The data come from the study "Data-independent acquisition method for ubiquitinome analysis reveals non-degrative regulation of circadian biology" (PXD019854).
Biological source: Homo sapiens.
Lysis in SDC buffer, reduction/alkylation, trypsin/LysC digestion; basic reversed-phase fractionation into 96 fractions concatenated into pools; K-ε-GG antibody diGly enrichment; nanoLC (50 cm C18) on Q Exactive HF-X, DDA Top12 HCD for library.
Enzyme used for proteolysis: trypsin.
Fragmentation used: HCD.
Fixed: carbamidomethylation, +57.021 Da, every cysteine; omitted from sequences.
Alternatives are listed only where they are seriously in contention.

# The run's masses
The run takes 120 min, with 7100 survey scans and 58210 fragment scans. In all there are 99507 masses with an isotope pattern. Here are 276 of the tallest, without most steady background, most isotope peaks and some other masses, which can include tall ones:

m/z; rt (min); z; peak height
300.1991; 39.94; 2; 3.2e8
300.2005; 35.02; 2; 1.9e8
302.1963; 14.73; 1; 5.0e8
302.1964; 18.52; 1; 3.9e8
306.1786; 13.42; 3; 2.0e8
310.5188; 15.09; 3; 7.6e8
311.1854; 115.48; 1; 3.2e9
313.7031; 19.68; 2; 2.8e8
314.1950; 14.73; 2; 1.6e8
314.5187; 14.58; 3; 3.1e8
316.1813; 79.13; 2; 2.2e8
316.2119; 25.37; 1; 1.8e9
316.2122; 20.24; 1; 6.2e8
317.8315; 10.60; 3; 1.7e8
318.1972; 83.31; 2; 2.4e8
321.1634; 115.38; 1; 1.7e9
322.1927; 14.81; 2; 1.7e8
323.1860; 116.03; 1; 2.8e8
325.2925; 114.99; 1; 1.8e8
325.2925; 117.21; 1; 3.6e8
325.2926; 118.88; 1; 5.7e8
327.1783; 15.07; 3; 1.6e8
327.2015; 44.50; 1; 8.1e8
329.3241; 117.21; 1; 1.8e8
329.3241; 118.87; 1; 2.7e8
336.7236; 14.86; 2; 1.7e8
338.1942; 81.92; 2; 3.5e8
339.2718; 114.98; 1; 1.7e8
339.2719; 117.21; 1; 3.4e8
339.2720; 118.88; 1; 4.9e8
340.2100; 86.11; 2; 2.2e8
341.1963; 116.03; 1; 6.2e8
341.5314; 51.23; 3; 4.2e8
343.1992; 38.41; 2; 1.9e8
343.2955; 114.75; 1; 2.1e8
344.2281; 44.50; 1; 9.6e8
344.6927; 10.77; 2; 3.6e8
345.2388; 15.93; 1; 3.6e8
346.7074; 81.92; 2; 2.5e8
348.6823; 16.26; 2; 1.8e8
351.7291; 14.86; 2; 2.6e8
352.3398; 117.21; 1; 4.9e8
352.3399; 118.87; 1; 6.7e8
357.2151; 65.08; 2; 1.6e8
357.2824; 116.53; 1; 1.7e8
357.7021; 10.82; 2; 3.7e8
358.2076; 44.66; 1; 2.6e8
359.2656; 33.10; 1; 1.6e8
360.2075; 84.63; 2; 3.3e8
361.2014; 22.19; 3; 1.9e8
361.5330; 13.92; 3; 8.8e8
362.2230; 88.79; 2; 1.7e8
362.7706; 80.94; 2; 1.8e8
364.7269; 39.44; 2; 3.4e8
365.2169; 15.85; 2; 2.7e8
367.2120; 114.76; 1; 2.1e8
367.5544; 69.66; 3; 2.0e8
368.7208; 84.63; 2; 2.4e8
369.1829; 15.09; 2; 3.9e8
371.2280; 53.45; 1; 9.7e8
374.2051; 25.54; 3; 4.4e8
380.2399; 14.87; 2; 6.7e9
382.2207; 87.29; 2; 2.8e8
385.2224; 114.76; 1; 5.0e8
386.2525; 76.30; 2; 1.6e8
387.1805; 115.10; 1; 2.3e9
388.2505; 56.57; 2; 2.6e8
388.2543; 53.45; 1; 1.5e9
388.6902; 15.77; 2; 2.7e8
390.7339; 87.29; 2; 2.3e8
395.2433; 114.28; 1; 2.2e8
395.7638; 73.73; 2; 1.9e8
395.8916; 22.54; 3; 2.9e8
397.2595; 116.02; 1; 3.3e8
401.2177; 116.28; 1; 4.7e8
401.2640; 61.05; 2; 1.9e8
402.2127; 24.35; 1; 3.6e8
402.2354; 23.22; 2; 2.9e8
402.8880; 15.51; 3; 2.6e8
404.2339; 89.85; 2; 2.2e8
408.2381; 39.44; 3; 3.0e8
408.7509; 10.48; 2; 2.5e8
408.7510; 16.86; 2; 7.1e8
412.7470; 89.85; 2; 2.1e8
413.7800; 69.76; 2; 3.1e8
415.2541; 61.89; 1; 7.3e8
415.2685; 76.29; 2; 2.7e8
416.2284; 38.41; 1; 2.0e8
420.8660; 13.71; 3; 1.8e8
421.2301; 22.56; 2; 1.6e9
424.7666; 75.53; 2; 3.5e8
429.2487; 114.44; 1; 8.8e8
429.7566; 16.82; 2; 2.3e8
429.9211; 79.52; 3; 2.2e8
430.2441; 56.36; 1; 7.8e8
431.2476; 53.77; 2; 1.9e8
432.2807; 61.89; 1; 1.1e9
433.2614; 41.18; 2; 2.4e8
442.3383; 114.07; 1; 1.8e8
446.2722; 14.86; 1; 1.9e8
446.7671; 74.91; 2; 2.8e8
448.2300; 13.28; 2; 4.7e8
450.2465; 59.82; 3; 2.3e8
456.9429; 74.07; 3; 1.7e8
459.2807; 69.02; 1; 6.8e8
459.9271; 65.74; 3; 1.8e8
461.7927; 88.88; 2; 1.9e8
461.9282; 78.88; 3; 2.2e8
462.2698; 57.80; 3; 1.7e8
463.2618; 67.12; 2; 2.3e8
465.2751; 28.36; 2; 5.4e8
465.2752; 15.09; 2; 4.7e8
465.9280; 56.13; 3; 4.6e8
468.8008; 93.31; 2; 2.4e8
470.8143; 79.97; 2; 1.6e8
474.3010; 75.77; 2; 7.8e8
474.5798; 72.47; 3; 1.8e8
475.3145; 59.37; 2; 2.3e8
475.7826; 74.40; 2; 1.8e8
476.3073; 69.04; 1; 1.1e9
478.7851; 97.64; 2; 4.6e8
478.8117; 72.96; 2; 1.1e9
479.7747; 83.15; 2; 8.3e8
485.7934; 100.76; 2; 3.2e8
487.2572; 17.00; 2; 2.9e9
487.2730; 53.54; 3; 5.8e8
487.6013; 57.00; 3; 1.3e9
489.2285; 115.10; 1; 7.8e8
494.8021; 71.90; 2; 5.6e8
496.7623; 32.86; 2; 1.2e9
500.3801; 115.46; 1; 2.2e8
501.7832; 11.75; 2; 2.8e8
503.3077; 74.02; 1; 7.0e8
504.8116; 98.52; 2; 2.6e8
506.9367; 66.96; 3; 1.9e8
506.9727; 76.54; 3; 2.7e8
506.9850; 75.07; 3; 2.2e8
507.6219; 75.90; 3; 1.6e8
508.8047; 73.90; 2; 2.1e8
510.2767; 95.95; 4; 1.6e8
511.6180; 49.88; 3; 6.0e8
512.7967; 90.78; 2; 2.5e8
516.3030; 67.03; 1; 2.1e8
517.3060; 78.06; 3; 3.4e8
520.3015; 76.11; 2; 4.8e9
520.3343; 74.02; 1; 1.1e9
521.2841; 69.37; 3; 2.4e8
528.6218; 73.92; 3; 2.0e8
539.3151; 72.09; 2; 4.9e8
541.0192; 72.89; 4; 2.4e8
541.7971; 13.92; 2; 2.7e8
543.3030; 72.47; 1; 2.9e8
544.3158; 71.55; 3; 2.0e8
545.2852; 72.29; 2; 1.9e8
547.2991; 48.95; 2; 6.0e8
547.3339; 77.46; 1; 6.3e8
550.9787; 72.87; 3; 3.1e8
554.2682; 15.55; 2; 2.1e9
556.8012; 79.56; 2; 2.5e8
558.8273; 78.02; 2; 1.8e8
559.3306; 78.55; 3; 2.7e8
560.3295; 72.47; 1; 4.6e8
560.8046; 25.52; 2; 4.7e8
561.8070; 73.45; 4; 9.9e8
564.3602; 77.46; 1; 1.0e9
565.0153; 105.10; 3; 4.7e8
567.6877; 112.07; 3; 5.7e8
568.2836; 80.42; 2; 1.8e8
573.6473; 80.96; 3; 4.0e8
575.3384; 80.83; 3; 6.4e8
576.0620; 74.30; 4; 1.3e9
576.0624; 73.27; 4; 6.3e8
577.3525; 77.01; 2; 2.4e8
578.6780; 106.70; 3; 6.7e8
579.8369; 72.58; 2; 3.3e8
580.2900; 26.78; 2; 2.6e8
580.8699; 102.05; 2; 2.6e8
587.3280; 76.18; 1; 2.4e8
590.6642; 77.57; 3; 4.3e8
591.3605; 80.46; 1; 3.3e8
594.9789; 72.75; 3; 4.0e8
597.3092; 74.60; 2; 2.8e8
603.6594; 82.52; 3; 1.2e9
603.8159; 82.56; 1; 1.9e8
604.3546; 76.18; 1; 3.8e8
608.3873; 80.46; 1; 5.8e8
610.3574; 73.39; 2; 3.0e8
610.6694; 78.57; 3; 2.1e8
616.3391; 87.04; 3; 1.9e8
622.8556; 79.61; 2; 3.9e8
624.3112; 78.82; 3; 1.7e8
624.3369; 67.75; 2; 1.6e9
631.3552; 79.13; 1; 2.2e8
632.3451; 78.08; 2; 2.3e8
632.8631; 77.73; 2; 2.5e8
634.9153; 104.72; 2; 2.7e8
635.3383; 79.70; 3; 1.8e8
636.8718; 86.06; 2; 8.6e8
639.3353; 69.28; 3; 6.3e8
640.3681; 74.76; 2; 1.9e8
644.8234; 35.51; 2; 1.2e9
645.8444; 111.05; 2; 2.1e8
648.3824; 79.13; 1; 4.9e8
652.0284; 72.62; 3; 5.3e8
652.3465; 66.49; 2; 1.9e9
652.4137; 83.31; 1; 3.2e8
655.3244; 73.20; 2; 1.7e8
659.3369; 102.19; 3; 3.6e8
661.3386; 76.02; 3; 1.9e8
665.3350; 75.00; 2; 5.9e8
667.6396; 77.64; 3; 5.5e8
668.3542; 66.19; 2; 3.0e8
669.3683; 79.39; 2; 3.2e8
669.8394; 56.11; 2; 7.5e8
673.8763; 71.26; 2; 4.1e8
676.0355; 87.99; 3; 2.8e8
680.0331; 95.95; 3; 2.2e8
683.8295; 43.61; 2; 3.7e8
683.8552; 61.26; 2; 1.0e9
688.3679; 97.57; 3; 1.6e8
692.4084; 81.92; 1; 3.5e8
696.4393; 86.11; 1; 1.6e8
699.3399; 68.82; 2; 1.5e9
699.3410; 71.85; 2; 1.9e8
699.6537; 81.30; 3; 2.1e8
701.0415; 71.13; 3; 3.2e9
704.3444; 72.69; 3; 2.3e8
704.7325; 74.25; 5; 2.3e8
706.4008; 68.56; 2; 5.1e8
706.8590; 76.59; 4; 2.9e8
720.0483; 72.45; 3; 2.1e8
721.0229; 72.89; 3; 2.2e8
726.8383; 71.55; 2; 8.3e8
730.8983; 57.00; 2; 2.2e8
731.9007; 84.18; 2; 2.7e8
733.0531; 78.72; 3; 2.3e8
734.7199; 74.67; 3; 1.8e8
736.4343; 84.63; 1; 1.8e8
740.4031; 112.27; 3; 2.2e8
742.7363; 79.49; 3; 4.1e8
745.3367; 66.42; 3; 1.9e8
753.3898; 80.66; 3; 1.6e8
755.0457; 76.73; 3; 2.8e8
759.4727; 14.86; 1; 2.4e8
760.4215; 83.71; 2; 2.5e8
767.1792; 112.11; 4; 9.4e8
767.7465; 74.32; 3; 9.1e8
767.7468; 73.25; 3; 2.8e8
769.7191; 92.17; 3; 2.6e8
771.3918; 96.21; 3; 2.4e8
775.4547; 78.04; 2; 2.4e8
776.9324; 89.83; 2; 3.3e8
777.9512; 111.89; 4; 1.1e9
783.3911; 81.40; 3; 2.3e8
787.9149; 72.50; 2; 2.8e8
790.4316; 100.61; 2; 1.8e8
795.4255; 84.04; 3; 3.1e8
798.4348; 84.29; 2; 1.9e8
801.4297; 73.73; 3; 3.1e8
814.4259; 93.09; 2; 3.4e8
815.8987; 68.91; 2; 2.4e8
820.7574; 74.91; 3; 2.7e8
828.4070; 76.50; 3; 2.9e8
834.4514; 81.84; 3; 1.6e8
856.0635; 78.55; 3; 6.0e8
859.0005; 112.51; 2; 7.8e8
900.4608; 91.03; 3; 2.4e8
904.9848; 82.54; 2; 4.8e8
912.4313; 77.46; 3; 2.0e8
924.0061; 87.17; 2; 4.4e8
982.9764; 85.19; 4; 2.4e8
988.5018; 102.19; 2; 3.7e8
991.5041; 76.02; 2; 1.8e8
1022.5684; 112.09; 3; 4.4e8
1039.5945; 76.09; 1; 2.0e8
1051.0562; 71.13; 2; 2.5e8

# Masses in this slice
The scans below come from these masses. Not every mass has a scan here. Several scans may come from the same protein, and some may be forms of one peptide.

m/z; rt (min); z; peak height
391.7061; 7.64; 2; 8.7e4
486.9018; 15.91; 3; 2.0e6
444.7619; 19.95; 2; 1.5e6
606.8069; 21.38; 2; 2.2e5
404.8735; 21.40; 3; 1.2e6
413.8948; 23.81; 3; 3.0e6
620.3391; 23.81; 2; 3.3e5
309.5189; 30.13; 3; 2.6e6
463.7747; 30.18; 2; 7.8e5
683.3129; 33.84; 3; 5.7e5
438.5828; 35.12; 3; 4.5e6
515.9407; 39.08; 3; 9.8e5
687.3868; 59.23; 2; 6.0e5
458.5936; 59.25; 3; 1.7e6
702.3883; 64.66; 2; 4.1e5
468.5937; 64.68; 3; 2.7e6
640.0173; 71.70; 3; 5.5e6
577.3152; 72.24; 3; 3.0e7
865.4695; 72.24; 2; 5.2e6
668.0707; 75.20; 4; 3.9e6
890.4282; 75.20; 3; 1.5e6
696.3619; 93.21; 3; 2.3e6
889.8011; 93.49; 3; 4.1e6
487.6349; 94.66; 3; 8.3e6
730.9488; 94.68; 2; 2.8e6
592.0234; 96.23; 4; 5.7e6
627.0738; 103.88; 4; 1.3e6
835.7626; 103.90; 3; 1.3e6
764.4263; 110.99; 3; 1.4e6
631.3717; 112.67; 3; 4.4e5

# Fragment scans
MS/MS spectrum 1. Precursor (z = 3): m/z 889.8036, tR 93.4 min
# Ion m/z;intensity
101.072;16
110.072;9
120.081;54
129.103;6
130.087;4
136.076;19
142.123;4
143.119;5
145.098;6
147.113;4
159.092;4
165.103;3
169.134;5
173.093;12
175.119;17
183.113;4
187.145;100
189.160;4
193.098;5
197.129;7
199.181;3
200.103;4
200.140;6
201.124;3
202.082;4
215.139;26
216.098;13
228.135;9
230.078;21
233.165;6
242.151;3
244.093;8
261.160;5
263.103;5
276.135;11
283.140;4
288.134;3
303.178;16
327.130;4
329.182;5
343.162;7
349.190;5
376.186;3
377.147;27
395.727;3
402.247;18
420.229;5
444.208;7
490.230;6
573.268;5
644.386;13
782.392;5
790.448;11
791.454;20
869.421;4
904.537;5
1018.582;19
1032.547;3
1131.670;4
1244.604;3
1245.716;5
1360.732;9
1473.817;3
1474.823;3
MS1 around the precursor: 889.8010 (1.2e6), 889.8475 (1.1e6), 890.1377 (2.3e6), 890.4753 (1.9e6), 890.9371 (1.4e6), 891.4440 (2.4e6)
Interpretation: TINDFLFQSQIDNINLFK(+114.04)VQR (prob. 99%)
Identified fragments:
y1 175.119
y2 303.178
y3 402.247
y4 644.386
y5 791.454
y6 904.537
y7 1018.582
y8 1131.670
y9 1245.716
y10 1360.732
y11 1473.817
b2 215.139
b3 329.182
b4 444.208
b2-H2O 197.129
b5-H2O 573.268
a2 187.145
int. IN-CO 200.140
int. ND-CO 202.082
int. QS 216.098
int. IN 228.135
int. ND 230.078
int. FL-CO 233.165
int. QI 242.151
int. FL 261.160
int. DF 263.103
int. FQ 276.135
int. IND 343.162
int. DFL 376.186
int. NDF 377.147
int. INDF 490.230
Q immonium 101.072
F immonium 120.081
y11+i 1474.823

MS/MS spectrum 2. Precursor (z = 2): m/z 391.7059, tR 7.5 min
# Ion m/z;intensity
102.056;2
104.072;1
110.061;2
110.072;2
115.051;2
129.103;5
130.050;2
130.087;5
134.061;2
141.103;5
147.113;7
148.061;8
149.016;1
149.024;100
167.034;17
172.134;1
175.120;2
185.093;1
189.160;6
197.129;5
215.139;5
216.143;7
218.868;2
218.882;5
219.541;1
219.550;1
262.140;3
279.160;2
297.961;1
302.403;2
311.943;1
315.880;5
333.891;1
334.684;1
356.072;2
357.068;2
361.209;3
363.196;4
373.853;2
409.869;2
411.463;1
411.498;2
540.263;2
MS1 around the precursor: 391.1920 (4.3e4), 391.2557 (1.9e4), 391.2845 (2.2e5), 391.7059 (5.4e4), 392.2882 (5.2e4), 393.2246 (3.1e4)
Interpretation: no reliable match

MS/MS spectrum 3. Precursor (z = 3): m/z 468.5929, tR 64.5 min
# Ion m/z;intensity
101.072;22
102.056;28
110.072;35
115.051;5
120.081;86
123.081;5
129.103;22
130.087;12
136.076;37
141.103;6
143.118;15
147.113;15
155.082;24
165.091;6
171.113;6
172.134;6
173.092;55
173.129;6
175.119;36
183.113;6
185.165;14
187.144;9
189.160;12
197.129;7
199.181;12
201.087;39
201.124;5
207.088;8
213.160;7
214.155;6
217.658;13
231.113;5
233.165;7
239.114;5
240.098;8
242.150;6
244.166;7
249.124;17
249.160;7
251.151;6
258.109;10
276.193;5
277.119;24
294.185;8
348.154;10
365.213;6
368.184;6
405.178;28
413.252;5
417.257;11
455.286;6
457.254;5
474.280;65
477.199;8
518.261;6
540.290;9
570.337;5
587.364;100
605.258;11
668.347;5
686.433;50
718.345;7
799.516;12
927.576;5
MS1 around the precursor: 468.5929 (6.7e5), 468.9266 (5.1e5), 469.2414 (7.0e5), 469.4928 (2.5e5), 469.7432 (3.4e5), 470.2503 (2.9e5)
Interpretation: AEFEQIVLGK(+114.04)R (prob. 99%)
Identified fragments:
y1 175.119
y2 417.257
y3 474.280
y4 587.364
y4²⁺ 294.185
y5 686.433
y6 799.516
y7 927.576
b2 201.087
b3 348.154
b4 477.199
b5 605.258
b6 718.345
y3-NH3 457.254
y4-NH3 570.337
a2 173.092
int. LG-CO 143.118
int. LG 171.113
int. IV-CO 185.165
int. IV 213.160
int. QI-CO 214.155
int. EQ-H2O 240.098
int. QI 242.150
int. EF-CO 249.124
int. EQ 258.109
int. EF 277.119
int. FEQ 405.178
int. LGK(+114.04) 413.252
int. FEQI 518.261
Q immonium 101.072
E immonium 102.056
F immonium 120.081

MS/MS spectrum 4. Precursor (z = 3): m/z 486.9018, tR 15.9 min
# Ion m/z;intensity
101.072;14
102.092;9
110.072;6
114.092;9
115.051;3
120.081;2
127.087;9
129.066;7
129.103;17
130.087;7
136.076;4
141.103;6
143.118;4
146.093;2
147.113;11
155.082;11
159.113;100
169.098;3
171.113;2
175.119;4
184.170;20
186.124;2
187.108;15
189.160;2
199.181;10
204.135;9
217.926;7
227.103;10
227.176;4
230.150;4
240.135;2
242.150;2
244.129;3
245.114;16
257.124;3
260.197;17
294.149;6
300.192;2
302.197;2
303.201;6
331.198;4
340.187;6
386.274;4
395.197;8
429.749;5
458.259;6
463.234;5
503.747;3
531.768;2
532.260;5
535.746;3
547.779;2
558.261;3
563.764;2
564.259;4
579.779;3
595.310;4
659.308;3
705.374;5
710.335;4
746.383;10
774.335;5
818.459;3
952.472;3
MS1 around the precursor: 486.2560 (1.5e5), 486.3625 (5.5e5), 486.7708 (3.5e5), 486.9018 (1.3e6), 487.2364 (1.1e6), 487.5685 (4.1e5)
Interpretation: SVGAQK(+114.04)DTYTM(+15.99)K (prob. 99%)
Identified fragments:
y1 147.113
y2 294.149
y3 395.197
y4 558.261
y5 659.308
y6 774.335
b2 187.108
b3 244.129
y1-H2O 129.103
y1-NH3 130.087
y2-CH4SO 230.150
y3-CH4SO 331.198
y5-CH4SO 595.310
y6-CH4SO 710.335
y7-CH4SO 952.472
y8-H2O²⁺ 563.764
y8-NH3²⁺ 564.259
b2-H2O 169.098
a2 159.113
int. GAQ 257.124
Q immonium 101.072
Y immonium 136.076

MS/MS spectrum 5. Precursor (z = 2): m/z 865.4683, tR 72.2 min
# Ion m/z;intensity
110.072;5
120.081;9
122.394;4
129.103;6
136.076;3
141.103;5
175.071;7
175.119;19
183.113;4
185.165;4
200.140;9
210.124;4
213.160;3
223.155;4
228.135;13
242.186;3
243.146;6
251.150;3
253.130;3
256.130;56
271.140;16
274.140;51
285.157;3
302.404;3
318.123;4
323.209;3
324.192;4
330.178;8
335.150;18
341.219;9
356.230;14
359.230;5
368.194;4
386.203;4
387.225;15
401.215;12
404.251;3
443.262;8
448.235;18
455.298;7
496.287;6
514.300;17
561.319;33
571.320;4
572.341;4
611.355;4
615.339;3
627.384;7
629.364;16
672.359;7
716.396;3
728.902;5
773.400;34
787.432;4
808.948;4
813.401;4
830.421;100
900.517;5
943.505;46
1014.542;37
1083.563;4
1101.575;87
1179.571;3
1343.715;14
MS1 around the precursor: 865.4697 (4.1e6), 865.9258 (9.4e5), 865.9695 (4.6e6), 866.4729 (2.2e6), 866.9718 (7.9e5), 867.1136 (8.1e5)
Interpretation: SSVLK(+114.04)SALGPDIICR (prob. 99%)
Identified fragments:
y1 175.119
y2 335.150
y3 448.235
y4 561.319
y6 773.400
y7 830.421
y8 943.505
y9 1014.542
y10 1101.575
y11 1343.715
y11²⁺ 672.359
y12²⁺ 728.902
b2 175.071
b3 274.140
b4 387.225
b5 629.364
b6 716.396
b7 787.432
b8 900.517
y2-NH3 318.123
y7-NH3 813.401
y10-H2O 1083.563
b3-H2O 256.130
b5-H2O 611.355
a4 359.230
int. VL-CO 185.165
int. VL 213.160
int. K(+114.04)S 330.178
int. LK(+114.04) 356.230
int. K(+114.04)SA 401.215
int. LK(+114.04)S 443.262
int. VLK(+114.04) 455.298
int. LK(+114.04)SA 514.300

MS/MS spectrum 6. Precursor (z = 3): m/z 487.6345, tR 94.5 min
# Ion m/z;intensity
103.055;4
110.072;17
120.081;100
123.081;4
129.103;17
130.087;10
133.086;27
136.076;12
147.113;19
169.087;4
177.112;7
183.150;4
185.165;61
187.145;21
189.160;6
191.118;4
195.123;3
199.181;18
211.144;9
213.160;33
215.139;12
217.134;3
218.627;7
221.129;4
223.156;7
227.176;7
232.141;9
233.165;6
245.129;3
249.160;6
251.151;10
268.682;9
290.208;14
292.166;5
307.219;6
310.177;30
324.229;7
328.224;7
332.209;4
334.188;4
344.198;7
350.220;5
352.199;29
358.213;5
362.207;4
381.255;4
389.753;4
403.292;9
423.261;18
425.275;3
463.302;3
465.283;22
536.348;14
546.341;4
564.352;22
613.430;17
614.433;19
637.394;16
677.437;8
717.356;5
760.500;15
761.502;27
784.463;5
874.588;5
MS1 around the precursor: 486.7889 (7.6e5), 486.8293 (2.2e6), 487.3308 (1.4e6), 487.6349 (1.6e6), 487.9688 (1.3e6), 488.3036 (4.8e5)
Interpretation: TLHIVLFTLLYK (prob. 99%)
Identified fragments:
y1 147.113
y2 310.177
y3 423.261
y4 536.348
y5 637.394
y6 784.463
b2 215.139
b3 352.199
b4 465.283
b5 564.352
b6 677.437
y1-H2O 129.103
y1-NH3 130.087
y2-H2O 292.166
b3-H2O 334.188
b5-H2O 546.341
a2 187.145
int. IV-CO 185.165
int. LL-CO 199.181
int. IV 213.160
int. LH-CO 223.156
int. LL 227.176
int. LH 251.151
int. TLL 328.224
int. LFT-H2O 344.198
int. HIV 350.220
int. LFT 362.207
int. LHIV 463.302
H immonium 110.072
F immonium 120.081
Y immonium 136.076

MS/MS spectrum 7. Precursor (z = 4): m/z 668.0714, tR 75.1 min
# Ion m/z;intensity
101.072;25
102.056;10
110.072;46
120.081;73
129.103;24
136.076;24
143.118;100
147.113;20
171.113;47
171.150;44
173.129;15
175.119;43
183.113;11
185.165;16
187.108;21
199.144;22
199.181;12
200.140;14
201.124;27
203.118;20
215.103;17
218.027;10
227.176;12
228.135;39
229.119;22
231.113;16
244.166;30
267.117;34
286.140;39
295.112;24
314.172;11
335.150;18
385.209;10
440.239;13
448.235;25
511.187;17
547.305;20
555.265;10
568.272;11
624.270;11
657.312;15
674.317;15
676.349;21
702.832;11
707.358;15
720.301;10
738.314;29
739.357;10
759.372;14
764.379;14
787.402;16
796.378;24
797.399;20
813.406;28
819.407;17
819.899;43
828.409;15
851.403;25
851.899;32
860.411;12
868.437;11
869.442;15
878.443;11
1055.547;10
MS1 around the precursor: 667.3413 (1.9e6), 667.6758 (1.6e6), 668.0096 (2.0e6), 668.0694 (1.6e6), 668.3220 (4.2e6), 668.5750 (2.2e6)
Interpretation: M(+15.99)FTDLNLVQNFQM(+15.99)K(+114.04)HEVLCR (prob. 99%)
Identified fragments:
y1 175.119
y2 335.150
y3 448.235
y4 547.305
y5 676.349
y6 813.406
y7 1055.547
y10²⁺ 739.357
y11²⁺ 796.378
y12²⁺ 860.411
b2 295.112
b4 511.187
b5 624.270
b6 738.314
b7 851.403
y9-NH3²⁺ 657.312
y10-CH4SO²⁺ 707.358
y11-CH4SO²⁺ 764.379
y12-CH4SO²⁺ 828.409
y12-NH3²⁺ 851.899
b2-CH4SO 231.113
b6-CH4SO 674.317
b6-H2O 720.301
b7-CH4SO 787.402
a2 267.117
Q immonium 101.072
E immonium 102.056
H immonium 110.072
F immonium 120.081

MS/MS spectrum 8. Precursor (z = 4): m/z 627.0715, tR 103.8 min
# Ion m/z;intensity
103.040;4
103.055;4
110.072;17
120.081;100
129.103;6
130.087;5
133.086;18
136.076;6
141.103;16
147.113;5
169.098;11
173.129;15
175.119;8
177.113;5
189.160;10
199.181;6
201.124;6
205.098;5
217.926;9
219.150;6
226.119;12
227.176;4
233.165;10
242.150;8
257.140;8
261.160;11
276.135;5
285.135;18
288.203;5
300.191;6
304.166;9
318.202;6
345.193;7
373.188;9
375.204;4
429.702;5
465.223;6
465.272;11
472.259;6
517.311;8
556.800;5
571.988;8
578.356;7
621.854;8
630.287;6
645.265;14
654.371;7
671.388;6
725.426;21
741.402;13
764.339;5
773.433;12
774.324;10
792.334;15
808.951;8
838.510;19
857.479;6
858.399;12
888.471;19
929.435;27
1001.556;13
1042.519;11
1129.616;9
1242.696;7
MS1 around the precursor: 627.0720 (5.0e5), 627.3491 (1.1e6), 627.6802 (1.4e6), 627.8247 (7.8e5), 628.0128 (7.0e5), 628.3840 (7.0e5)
Interpretation: HFTDGSFPAGFVLQLFSHTQLR (prob. 99%)
Identified fragments:
y1 175.119
y2 288.203
y4 517.311
y5 654.371
y6 741.402
y7 888.471
y8 1001.556
y9 1129.616
y10 1242.696
y10²⁺ 621.854
y11²⁺ 671.388
y13²⁺ 773.433
y14²⁺ 808.951
y15²⁺ 857.479
y15³⁺ 571.988
b2 285.135
b6 645.265
b7 792.334
y9-NH3²⁺ 556.800
b7-H2O 774.324
a2 257.140
a7 764.339
int. PA-CO 141.103
int. PA 169.098
int. GF 205.098
int. PAG 226.119
int. LF-CO 233.165
int. LQ 242.150
int. LF 261.160
int. AGF 276.135
int. GFV 304.166
int. FPAG 373.188
int. AGFV 375.204
int. PAGFV 472.259
H immonium 110.072
F immonium 120.081

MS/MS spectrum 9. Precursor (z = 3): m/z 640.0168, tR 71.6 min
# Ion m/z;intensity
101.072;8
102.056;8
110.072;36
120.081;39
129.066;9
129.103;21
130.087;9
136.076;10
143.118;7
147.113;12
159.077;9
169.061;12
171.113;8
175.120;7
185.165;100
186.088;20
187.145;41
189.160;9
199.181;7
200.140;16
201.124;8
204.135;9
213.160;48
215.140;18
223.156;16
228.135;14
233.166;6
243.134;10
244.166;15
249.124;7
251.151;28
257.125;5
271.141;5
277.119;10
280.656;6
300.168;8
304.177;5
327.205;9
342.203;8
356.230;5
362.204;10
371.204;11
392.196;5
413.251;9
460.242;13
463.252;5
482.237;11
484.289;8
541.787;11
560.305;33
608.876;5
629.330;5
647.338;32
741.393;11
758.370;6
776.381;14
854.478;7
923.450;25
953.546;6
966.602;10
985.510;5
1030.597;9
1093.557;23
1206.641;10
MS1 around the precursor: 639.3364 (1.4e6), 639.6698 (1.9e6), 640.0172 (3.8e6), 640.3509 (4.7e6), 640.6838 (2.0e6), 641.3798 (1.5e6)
Interpretation: VLEAGK(+114.04)IGIFESPTGTGK (prob. 99%)
Identified fragments:
y1 147.113
y2 204.135
y4 362.204
y5 463.252
y6 560.305
y6²⁺ 280.656
y7 647.338
y8 776.381
y9 923.450
y11 1093.557
y12 1206.641
b2 213.160
b3 342.203
b7²⁺ 413.251
y1-H2O 129.103
y1-NH3 130.087
y7-H2O 629.330
y8-H2O 758.370
a2 185.165
int. AG-CO 101.072
int. AG 129.066
int. IG-CO 143.118
int. TG 159.077
int. IG 171.113
int. LE-CO 215.140
int. LE 243.134
int. FE-CO 249.124
int. FE 277.119
int. GK(+114.04) 300.168
int. K(+114.04)I 356.230
int. AGK(+114.04) 371.204
int. AGK(+114.04)I 484.289
E immonium 102.056
F immonium 120.081

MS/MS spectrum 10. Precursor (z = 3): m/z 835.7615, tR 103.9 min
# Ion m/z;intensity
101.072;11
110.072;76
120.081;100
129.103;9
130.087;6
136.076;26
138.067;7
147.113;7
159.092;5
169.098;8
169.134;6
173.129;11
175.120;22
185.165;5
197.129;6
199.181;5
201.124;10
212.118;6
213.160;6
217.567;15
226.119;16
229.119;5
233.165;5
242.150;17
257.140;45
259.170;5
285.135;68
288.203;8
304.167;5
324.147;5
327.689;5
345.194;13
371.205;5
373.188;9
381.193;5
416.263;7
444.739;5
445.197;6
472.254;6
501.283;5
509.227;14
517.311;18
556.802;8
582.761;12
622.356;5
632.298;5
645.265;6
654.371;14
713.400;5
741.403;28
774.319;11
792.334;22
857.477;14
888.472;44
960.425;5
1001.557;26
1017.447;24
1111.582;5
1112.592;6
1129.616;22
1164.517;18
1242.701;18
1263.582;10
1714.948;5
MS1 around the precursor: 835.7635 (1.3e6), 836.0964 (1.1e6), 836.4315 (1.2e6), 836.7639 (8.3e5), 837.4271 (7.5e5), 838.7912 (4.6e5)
Same neutral mass as scan 8, in a different charge state and at about the same time. The peaks in common include that scan's y4, y5, y6, y7, y8, y9, y10 and y15²⁺.
Interpretation: HFTDGSFPAGFVLQLFSHTQLR (prob. 99%)
Identified fragments:
y1 175.120
y2 288.203
y3 416.263
y4 517.311
y5 654.371
y5²⁺ 327.689
y6 741.403
y6²⁺ 371.205
y7 888.472
y7²⁺ 444.739
y8 1001.557
y8²⁺ 501.283
y9 1129.616
y10 1242.701
y15²⁺ 857.477
b2 285.135
b6 645.265
b7 792.334
b8²⁺ 445.197
b9 960.425
b10 1017.447
b10²⁺ 509.227
b11 1164.517
b11²⁺ 582.761
b12 1263.582
b12²⁺ 632.298
y9-NH3 1112.592
y9-NH3²⁺ 556.802
b7-H2O 774.319
a2 257.140
int. PA 169.098
int. VL-CO 185.165
int. VL 213.160
int. PAG 226.119
int. LQ 242.150
int. GFV 304.167
int. FPAG 373.188
int. PAGFV 472.254
Q immonium 101.072
H immonium 110.072
F immonium 120.081

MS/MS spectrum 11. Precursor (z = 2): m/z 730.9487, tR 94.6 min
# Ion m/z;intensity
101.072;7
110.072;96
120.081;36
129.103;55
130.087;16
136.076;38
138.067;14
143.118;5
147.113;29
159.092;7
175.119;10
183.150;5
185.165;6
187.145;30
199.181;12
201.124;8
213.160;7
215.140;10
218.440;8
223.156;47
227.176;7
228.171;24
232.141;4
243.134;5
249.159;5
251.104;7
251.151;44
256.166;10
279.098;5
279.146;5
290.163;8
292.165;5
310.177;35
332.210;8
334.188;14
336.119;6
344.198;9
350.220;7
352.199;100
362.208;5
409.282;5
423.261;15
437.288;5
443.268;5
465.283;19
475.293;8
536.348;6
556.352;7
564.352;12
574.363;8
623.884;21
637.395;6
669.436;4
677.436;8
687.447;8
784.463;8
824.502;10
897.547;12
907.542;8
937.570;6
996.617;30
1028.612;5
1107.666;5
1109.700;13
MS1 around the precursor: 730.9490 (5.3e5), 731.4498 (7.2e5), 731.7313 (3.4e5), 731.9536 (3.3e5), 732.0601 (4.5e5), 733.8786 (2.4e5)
The same neutral mass as scan 6, in a different charge state and at about the same time. The peaks in common include that scan's b5, b6, y1, y2, y3, y4, y5 and y6.
Interpretation: TLHIVLFTLLYK (prob. 99%)
Identified fragments:
y1 147.113
y2 310.177
y3 423.261
y4 536.348
y5 637.395
y6 784.463
y7 897.547
y8 996.617
y9 1109.700
y10²⁺ 623.884
b2 215.140
b3 352.199
b4 465.283
b5 564.352
b6 677.436
b7 824.502
y1-H2O 129.103
y1-NH3 130.087
y2-H2O 292.165
b3-H2O 334.188
b8-H2O 907.542
a2 187.145
a4 437.288
int. IV-CO 185.165
int. LL-CO 199.181
int. IV 213.160
int. LH-CO 223.156
int. LL 227.176
int. LH 251.151
int. LFT-H2O 344.198
int. HIV 350.220
int. LFT 362.208
int. LFTL 475.293
H immonium 110.072
F immonium 120.081
Y immonium 136.076

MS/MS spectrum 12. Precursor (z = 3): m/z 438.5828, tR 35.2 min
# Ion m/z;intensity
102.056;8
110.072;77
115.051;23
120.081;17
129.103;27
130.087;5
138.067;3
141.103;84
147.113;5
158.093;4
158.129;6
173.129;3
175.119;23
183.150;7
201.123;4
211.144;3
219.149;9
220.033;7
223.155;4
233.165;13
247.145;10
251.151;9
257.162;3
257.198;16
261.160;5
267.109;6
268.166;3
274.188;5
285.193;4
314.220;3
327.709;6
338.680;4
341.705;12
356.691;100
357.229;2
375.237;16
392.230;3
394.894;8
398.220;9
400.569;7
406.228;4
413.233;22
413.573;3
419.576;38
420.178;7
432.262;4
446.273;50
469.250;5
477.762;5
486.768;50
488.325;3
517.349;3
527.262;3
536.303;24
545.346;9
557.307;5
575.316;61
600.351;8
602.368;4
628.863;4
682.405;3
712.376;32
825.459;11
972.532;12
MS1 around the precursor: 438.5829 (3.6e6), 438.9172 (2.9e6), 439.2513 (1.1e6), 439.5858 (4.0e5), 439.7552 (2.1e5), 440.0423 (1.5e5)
Interpretation: K(+114.04)VFLHEATVR (prob. 99%)
Identified fragments:
y1 175.119
y2 274.188
y3 375.237
y4 446.273
y5 575.316
y6 712.376
y6²⁺ 356.691
y7 825.459
y7²⁺ 413.233
y8 972.532
y8²⁺ 486.768
y9²⁺ 536.303
b4 602.368
y1-NH3 158.093
y2-NH3 257.162
y3-H2O 357.229
y5-H2O 557.307
y8-H2O²⁺ 477.762
a2 314.220
int. TV-CO 173.129
int. TV 201.123
int. VF-CO 219.149
int. LH-CO 223.155
int. FL-CO 233.165
int. VF 247.145
int. LH 251.151
int. FL 261.160
int. HE 267.109
int. FLH 398.220
int. FLHE 527.262
E immonium 102.056
H immonium 110.072
F immonium 120.081

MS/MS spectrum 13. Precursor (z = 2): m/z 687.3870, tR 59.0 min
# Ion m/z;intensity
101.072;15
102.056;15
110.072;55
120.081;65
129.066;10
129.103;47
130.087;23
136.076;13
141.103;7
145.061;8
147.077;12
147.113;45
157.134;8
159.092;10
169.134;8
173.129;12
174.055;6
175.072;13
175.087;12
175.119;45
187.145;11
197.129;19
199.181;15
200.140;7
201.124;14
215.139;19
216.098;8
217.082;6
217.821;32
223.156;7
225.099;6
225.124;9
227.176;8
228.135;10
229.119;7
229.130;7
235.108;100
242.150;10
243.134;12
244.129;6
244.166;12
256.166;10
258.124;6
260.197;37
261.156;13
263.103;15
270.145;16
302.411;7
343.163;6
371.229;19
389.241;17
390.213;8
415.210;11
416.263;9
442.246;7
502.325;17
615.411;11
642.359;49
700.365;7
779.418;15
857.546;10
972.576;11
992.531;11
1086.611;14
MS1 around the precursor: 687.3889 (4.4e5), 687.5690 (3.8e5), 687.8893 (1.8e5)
Interpretation: SSINDK(+114.04)IIELK (prob. 99%)
Identified fragments:
y1 147.113
y2 260.197
y3 389.241
y4 502.325
y5 615.411
y6 857.546
y7 972.576
y8 1086.611
b2 175.072
y1-H2O 129.103
y1-NH3 130.087
y3-H2O 371.229
b3-H2O 270.145
a2 147.077
int. IND 343.163
E immonium 102.056

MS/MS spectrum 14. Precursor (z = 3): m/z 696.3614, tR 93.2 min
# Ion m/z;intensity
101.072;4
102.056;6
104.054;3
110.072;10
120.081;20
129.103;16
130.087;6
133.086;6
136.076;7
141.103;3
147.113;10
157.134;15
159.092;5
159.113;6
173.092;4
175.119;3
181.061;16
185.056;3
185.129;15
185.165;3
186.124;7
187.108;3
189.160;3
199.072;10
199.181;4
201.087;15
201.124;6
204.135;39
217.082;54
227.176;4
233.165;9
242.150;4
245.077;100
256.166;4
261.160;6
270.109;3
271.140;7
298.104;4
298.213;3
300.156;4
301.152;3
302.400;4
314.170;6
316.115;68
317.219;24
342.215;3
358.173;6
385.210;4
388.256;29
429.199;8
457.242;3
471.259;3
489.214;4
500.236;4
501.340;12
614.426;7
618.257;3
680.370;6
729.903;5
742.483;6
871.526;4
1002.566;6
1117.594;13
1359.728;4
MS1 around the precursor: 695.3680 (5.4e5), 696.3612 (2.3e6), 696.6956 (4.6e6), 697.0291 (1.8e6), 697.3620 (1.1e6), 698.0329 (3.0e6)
Interpretation: DEALAEVK(+114.04)DMEQLLALGK (prob. 99%)
Identified fragments:
y1 147.113
y2 204.135
y3 317.219
y3²⁺ 159.113
y4 388.256
y5 501.340
y6 614.426
y7 742.483
y8 871.526
y9 1002.566
y10 1117.594
y11 1359.728
y11²⁺ 680.370
y12²⁺ 729.903
b2 245.077
b3 316.115
b4 429.199
b5 500.236
y1-H2O 129.103
y1-NH3 130.087
y2-H2O 186.124
y2-NH3 187.108
b3-H2O 298.104
a2 217.082
int. AL-CO 157.134
int. EA-CO 173.092
int. AL 185.129
int. LL-CO 199.181
int. EA 201.087
int. LL 227.176
int. QL 242.150
int. ALA 256.166
int. LLA 298.213
int. AEV 300.156
int. EAL 314.170
int. VK(+114.04) 342.215
int. K(+114.04)D 358.173
int. EALA 385.210
int. VK(+114.04)D 457.242
int. EVK(+114.04) 471.259
int. K(+114.04)DM 489.214
int. K(+114.04)DME 618.257
Q immonium 101.072
E immonium 102.056
M immonium 104.054

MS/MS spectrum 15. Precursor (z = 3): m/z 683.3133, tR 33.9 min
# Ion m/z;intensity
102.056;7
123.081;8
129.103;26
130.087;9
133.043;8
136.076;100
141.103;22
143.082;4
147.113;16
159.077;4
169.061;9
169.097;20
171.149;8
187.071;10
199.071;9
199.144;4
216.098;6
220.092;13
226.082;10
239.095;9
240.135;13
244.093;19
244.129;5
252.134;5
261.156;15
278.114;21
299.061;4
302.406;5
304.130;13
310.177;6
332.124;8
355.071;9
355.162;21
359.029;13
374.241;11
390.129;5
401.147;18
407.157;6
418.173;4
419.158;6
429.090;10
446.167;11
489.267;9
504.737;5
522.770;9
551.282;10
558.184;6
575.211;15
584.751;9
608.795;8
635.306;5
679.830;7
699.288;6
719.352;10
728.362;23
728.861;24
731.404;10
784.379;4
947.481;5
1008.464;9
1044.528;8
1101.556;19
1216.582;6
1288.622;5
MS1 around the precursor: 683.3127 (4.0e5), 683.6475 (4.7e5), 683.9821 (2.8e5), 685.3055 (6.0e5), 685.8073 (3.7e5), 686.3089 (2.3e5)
Interpretation: EGYNEPAADGPSEK(+114.04)DLNK (prob. 99%)
Identified fragments:
y1 147.113
y2 261.156
y3 374.241
y4 489.267
y5 731.404
y7 947.481
y8 1044.528
y8²⁺ 522.770
y9 1101.556
y9²⁺ 551.282
y10 1216.582
y10²⁺ 608.795
y12²⁺ 679.830
y13²⁺ 728.362
b2 187.071
y1-H2O 129.103
y1-NH3 130.087
y2-NH3 244.129
y11-H2O²⁺ 635.306
y13-H2O²⁺ 719.352
b2-H2O 169.061
b3-H2O 332.124
b4-H2O 446.167
b5-H2O 575.211
a1 102.056
a2 159.077
int. PA-CO 141.103
int. AA 143.082
int. PA 169.097
int. NE-CO 216.098
int. NE-H2O 226.082
int. PAA 240.135
int. NE 244.093
int. YN 278.114
int. PAAD 355.162
int. YNE 407.157
int. PSEK(+114.04)DL 784.379
Y immonium 136.076
y13²⁺+i 728.861

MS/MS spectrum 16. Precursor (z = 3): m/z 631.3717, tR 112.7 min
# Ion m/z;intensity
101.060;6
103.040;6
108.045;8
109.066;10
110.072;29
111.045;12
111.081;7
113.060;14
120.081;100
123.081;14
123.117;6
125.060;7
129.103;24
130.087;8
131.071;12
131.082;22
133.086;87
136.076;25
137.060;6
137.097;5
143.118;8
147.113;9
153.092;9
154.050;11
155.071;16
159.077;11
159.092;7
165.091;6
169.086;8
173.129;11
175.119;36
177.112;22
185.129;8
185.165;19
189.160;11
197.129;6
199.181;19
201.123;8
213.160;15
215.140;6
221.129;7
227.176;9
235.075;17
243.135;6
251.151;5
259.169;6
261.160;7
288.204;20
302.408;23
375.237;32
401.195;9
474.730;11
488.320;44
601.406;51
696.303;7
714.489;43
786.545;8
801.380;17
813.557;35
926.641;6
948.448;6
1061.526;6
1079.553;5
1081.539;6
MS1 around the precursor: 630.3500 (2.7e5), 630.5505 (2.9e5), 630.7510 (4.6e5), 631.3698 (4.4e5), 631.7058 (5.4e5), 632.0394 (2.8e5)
Interpretation: SM(+15.99)LEGALTFLVILLSLR (prob. 99%)
Identified fragments:
y1 175.119
y2 288.204
y3 375.237
y4 488.320
y5 601.406
y6 714.489
y7 813.557
y8 926.641
b2 235.075
b10 1079.553
b8-H2O 801.380
b9-H2O 948.448
int. LS-CO 173.129
int. AL 185.129
int. LV-CO 185.165
int. LT-H2O 197.129
int. IL-CO 199.181
int. LS 201.123
int. LV 213.160
int. LT 215.140
int. IL 227.176
int. LE 243.135
int. FL 261.160
F immonium 120.081

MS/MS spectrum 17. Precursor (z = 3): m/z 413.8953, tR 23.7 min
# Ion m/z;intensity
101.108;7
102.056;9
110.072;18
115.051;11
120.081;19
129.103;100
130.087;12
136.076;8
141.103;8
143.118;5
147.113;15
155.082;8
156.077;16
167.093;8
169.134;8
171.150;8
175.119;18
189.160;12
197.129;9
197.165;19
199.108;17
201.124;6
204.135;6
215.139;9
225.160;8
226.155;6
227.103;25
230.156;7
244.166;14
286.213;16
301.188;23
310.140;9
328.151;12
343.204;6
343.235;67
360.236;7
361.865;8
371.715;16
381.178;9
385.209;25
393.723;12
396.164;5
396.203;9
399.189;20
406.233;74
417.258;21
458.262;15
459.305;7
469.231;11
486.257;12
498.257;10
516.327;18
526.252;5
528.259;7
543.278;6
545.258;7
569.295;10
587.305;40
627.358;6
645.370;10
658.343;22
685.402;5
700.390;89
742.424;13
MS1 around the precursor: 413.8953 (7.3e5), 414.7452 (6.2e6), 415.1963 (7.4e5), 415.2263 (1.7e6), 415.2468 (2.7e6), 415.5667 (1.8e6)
Interpretation: VPETAPEVK(+114.04)R (prob. 90%)
Identified fragments:
y1 175.119
y2 417.258
y3 516.327
y4 645.370
y5 742.424
y5²⁺ 371.715
b2 197.129
b5 498.257
y4-H2O 627.358
a2 169.134
E immonium 102.056

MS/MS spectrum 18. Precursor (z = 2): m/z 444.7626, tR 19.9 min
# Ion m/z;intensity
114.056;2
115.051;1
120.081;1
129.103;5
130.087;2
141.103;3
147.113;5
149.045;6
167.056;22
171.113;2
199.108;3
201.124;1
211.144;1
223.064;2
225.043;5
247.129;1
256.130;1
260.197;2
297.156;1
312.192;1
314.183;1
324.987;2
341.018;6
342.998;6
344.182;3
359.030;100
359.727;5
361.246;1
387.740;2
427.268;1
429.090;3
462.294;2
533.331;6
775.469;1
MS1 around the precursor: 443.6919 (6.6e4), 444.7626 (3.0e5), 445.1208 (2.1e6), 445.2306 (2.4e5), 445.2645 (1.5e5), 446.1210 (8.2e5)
Interpretation: (+42.01)-AK(+114.04)ATTIK (prob. 90%)
Identified fragments:
y1 147.113
y2 260.197
y3 361.246
y4 462.294
y5 533.331
y6 775.469
b1 114.056
y1-H2O 129.103
y1-NH3 130.087
b4-NH3²⁺ 256.130

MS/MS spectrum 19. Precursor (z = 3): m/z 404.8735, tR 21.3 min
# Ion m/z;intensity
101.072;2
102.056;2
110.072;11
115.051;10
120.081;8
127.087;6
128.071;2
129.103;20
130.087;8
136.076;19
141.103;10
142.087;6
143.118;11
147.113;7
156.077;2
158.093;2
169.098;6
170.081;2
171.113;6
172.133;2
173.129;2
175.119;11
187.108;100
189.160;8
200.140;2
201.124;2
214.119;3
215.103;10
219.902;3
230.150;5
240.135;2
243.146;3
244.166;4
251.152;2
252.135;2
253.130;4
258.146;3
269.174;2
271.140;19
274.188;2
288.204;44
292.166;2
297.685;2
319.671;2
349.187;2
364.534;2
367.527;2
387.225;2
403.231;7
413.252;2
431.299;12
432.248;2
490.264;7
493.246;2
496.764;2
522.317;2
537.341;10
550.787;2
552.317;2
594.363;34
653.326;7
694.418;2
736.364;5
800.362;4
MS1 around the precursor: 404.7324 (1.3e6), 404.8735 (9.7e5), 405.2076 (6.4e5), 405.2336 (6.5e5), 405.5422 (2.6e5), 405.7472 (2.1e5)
Interpretation: VAK(+114.04)M(+15.99)YSDLR (prob. 99%)
Identified fragments:
y1 175.119
y2 288.204
y3 403.231
y4 490.264
y5 653.326
y6 800.362
b2 171.113
b3 413.252
y1-NH3 158.093
y6-CH4SO 736.364
a2 143.118
Y immonium 136.076

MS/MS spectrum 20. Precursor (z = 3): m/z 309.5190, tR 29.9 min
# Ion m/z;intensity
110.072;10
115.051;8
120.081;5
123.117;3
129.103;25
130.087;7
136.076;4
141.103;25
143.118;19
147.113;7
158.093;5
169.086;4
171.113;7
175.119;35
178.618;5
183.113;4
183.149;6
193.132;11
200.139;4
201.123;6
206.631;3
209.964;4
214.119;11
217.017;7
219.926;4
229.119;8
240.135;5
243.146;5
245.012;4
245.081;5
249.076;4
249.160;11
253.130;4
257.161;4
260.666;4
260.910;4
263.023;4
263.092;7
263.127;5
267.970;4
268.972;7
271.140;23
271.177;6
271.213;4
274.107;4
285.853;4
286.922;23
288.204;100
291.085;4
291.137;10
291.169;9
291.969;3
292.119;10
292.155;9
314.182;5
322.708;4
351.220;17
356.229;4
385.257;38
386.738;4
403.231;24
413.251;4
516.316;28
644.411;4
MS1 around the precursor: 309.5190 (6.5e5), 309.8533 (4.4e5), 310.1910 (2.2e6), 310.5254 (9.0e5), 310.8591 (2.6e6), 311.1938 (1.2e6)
Interpretation: K(+114.04)LGEPIR (prob. 99%)
Identified fragments:
y1 175.119
y2 288.204
y3 385.257
y3²⁺ 193.132
b2 356.229
b2²⁺ 178.618
b3 413.251
y1-NH3 158.093
y2-NH3 271.177

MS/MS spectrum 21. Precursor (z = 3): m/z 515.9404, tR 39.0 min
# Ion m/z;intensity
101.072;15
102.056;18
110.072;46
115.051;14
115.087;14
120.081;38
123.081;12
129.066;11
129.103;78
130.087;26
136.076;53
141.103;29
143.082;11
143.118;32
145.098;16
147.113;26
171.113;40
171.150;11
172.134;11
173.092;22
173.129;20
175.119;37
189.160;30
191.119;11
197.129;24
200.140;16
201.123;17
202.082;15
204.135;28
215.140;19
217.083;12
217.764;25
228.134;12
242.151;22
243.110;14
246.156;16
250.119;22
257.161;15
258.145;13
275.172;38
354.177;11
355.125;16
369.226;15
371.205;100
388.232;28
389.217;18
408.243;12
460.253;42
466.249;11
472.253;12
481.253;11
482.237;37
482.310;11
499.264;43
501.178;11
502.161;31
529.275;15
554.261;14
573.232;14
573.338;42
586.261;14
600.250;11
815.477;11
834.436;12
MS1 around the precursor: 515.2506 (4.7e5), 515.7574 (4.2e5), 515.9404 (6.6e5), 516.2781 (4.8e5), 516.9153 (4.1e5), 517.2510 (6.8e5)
Interpretation: QENM(+15.99)VLK(+114.04)LANQK (prob. 99%)
Identified fragments:
y1 147.113
y2 275.172
y3 389.217
y4 460.253
y5 573.338
y6 815.477
y6²⁺ 408.243
y1-H2O 129.103
y1-NH3 130.087
y2-H2O 257.161
y2-NH3 258.145
y3-H2O 371.205
b3-NH3 355.125
b4-H2O 501.178
b4-NH3 502.161
b5-CH4SO 554.261
b5-H2O 600.250
a1 101.072
E immonium 102.056

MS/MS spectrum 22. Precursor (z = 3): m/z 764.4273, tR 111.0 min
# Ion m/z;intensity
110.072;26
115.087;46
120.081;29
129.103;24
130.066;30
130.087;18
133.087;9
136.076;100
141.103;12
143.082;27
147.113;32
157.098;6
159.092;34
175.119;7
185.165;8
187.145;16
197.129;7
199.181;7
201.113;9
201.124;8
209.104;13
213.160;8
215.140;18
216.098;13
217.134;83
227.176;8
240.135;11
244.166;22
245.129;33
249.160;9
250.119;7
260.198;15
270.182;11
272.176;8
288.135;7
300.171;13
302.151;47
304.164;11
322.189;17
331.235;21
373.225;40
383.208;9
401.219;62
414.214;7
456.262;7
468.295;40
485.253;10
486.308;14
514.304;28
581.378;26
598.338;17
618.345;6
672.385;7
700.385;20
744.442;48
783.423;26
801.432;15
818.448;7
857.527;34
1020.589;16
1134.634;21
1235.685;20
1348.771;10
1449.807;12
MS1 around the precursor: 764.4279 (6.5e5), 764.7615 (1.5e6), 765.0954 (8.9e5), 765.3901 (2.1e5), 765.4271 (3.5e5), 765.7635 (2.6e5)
Interpretation: AAPFGVLWTLTNYLYLHAIK (prob. 99%)
Identified fragments:
y1 147.113
y2 260.198
y3 331.235
y4 468.295
y5 581.378
y6 744.442
y7 857.527
y8 1020.589
y9 1134.634
y10 1235.685
y10²⁺ 618.345
y11 1348.771
y12 1449.807
y13²⁺ 818.448
b2 143.082
b3 240.135
y1-H2O 129.103
y1-NH3 130.087
a2 115.087
int. GV 157.098
int. VL-CO 185.165
int. TL-CO 187.145
int. TL-H2O 197.129
int. HA 209.104
int. VL 213.160
int. TL 215.140
int. TN 216.098
int. PF-CO 217.134
int. PF 245.129
int. GVL 270.182
int. LW-CO 272.176
int. WT 288.135
int. LW 300.171
int. PFG 302.151
int. FGV 304.164
int. LHA 322.189
int. LWT-H2O 383.208
int. LWT 401.219
int. YLH 414.214
int. GVLW 456.262
int. YLHA 485.253
int. LWTL 514.304
int. PFGVLW 700.385
H immonium 110.072
F immonium 120.081
Y immonium 136.076
W immonium 159.092

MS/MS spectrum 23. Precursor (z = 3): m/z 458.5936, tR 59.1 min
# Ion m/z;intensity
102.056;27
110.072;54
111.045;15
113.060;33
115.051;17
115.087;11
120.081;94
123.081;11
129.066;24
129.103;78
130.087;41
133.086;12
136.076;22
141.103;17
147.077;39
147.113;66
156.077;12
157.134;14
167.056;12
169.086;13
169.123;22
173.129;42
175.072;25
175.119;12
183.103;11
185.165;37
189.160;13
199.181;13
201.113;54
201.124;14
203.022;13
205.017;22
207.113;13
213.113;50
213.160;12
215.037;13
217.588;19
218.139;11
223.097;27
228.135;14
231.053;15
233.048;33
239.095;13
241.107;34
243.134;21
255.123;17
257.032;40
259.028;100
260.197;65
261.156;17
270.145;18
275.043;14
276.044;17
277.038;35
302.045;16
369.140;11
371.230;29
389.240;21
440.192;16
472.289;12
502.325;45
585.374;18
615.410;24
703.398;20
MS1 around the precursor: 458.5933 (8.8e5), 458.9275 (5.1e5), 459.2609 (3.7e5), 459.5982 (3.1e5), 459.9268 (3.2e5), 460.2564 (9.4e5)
Same neutral mass as scan 13, at another charge and at about the same time. Recurring here: scan 13's b2, y1, y2, y3, y4 and y5.
Interpretation: SSINDK(+114.04)IIELK (prob. 99%)
Identified fragments:
y1 147.113
y2 260.197
y3 389.240
y4 502.325
y5 615.410
b2 175.072
y1-H2O 129.103
y1-NH3 130.087
y3-H2O 371.230
b3-H2O 270.145
a2 147.077
E immonium 102.056

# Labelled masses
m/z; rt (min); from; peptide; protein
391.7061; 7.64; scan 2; unknown; -
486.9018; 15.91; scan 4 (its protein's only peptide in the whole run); SVGAQK(+114.04)DTYTM(+15.99)K; MDM2 (rests on one peptide)
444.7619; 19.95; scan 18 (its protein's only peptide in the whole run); (+42.01)-AK(+114.04)ATTIK; DNAL1 (rests on one peptide)
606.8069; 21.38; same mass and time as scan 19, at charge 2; VAK(+114.04)M(+15.99)YSDLR; MCM2
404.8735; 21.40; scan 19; VAK(+114.04)M(+15.99)YSDLR; MCM2
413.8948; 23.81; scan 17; VPETAPEVK(+114.04)R; UBR3
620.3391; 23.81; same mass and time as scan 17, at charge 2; VPETAPEVK(+114.04)R; UBR3
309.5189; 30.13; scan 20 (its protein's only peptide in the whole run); K(+114.04)LGEPIR; CEP95 (rests on one peptide)
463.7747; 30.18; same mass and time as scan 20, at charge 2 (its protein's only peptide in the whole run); K(+114.04)LGEPIR; CEP95 (rests on one peptide)
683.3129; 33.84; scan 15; EGYNEPAADGPSEK(+114.04)DLNK; UBR3
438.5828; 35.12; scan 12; K(+114.04)VFLHEATVR; SREBF2
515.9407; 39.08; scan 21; QENM(+15.99)VLK(+114.04)LANQK; SREBF2
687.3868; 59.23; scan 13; SSINDK(+114.04)IIELK; SREBF2 (or a close relative)
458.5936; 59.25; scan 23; SSINDK(+114.04)IIELK; SREBF2 (or a close relative)
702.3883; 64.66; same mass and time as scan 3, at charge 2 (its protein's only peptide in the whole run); AEFEQIVLGK(+114.04)R; UPP1 (rests on one peptide)
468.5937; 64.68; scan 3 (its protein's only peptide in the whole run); AEFEQIVLGK(+114.04)R; UPP1 (rests on one peptide)
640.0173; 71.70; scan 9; VLEAGK(+114.04)IGIFESPTGTGK; DDX11 (or a close relative)
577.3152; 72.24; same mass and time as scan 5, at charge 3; SSVLK(+114.04)SALGPDIICR; SREBF2
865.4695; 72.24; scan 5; SSVLK(+114.04)SALGPDIICR; SREBF2
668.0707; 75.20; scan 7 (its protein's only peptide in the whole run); M(+15.99)FTDLNLVQNFQM(+15.99)K(+114.04)HEVLCR; PDE5A (rests on one peptide)
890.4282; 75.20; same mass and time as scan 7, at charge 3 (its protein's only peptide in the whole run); M(+15.99)FTDLNLVQNFQM(+15.99)K(+114.04)HEVLCR; PDE5A (rests on one peptide)
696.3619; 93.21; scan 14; DEALAEVK(+114.04)DMEQLLALGK; DDX11 (or a close relative)
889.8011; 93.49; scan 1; TINDFLFQSQIDNINLFK(+114.04)VQR; DDX11 (or a close relative)
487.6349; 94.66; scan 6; TLHIVLFTLLYK; UBR3
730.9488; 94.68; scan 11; TLHIVLFTLLYK; UBR3
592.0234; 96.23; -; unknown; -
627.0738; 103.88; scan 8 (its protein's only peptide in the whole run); HFTDGSFPAGFVLQLFSHTQLR; SPINDOC (rests on one peptide)
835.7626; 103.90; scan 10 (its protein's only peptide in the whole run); HFTDGSFPAGFVLQLFSHTQLR; SPINDOC (rests on one peptide)
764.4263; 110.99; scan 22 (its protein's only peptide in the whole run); AAPFGVLWTLTNYLYLHAIK; SLC35F3 (rests on one peptide)
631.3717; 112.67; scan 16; SM(+15.99)LEGALTFLVILLSLR; UBR3

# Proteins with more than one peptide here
- Scans 1, 9 and 14: 3 peptides of ATP-dependent DNA helicase DDX11 (DDX11, Q96FC9). These scans cover residues 33-50, 328-345 and 477-497 of its 970 residues. Each could also come from a close relative.
- Scans 5, 12, 13, 21 and 23: 4 peptides of Sterol regulatory element-binding protein 2 (SREBF2, Q12772). These scans cover residues 344-354, 389-400, 861-875 and 1031-1040 of its 1141 residues. 1 of the peptides could also come from a close relative.
- Scans 6, 11, 15, 16 and 17: 4 peptides of E3 ubiquitin-protein ligase UBR3 (UBR3, Q6ZT12). These scans cover residues 223-240, 760-776, 924-935 and 1004-1013 of its 1888 residues.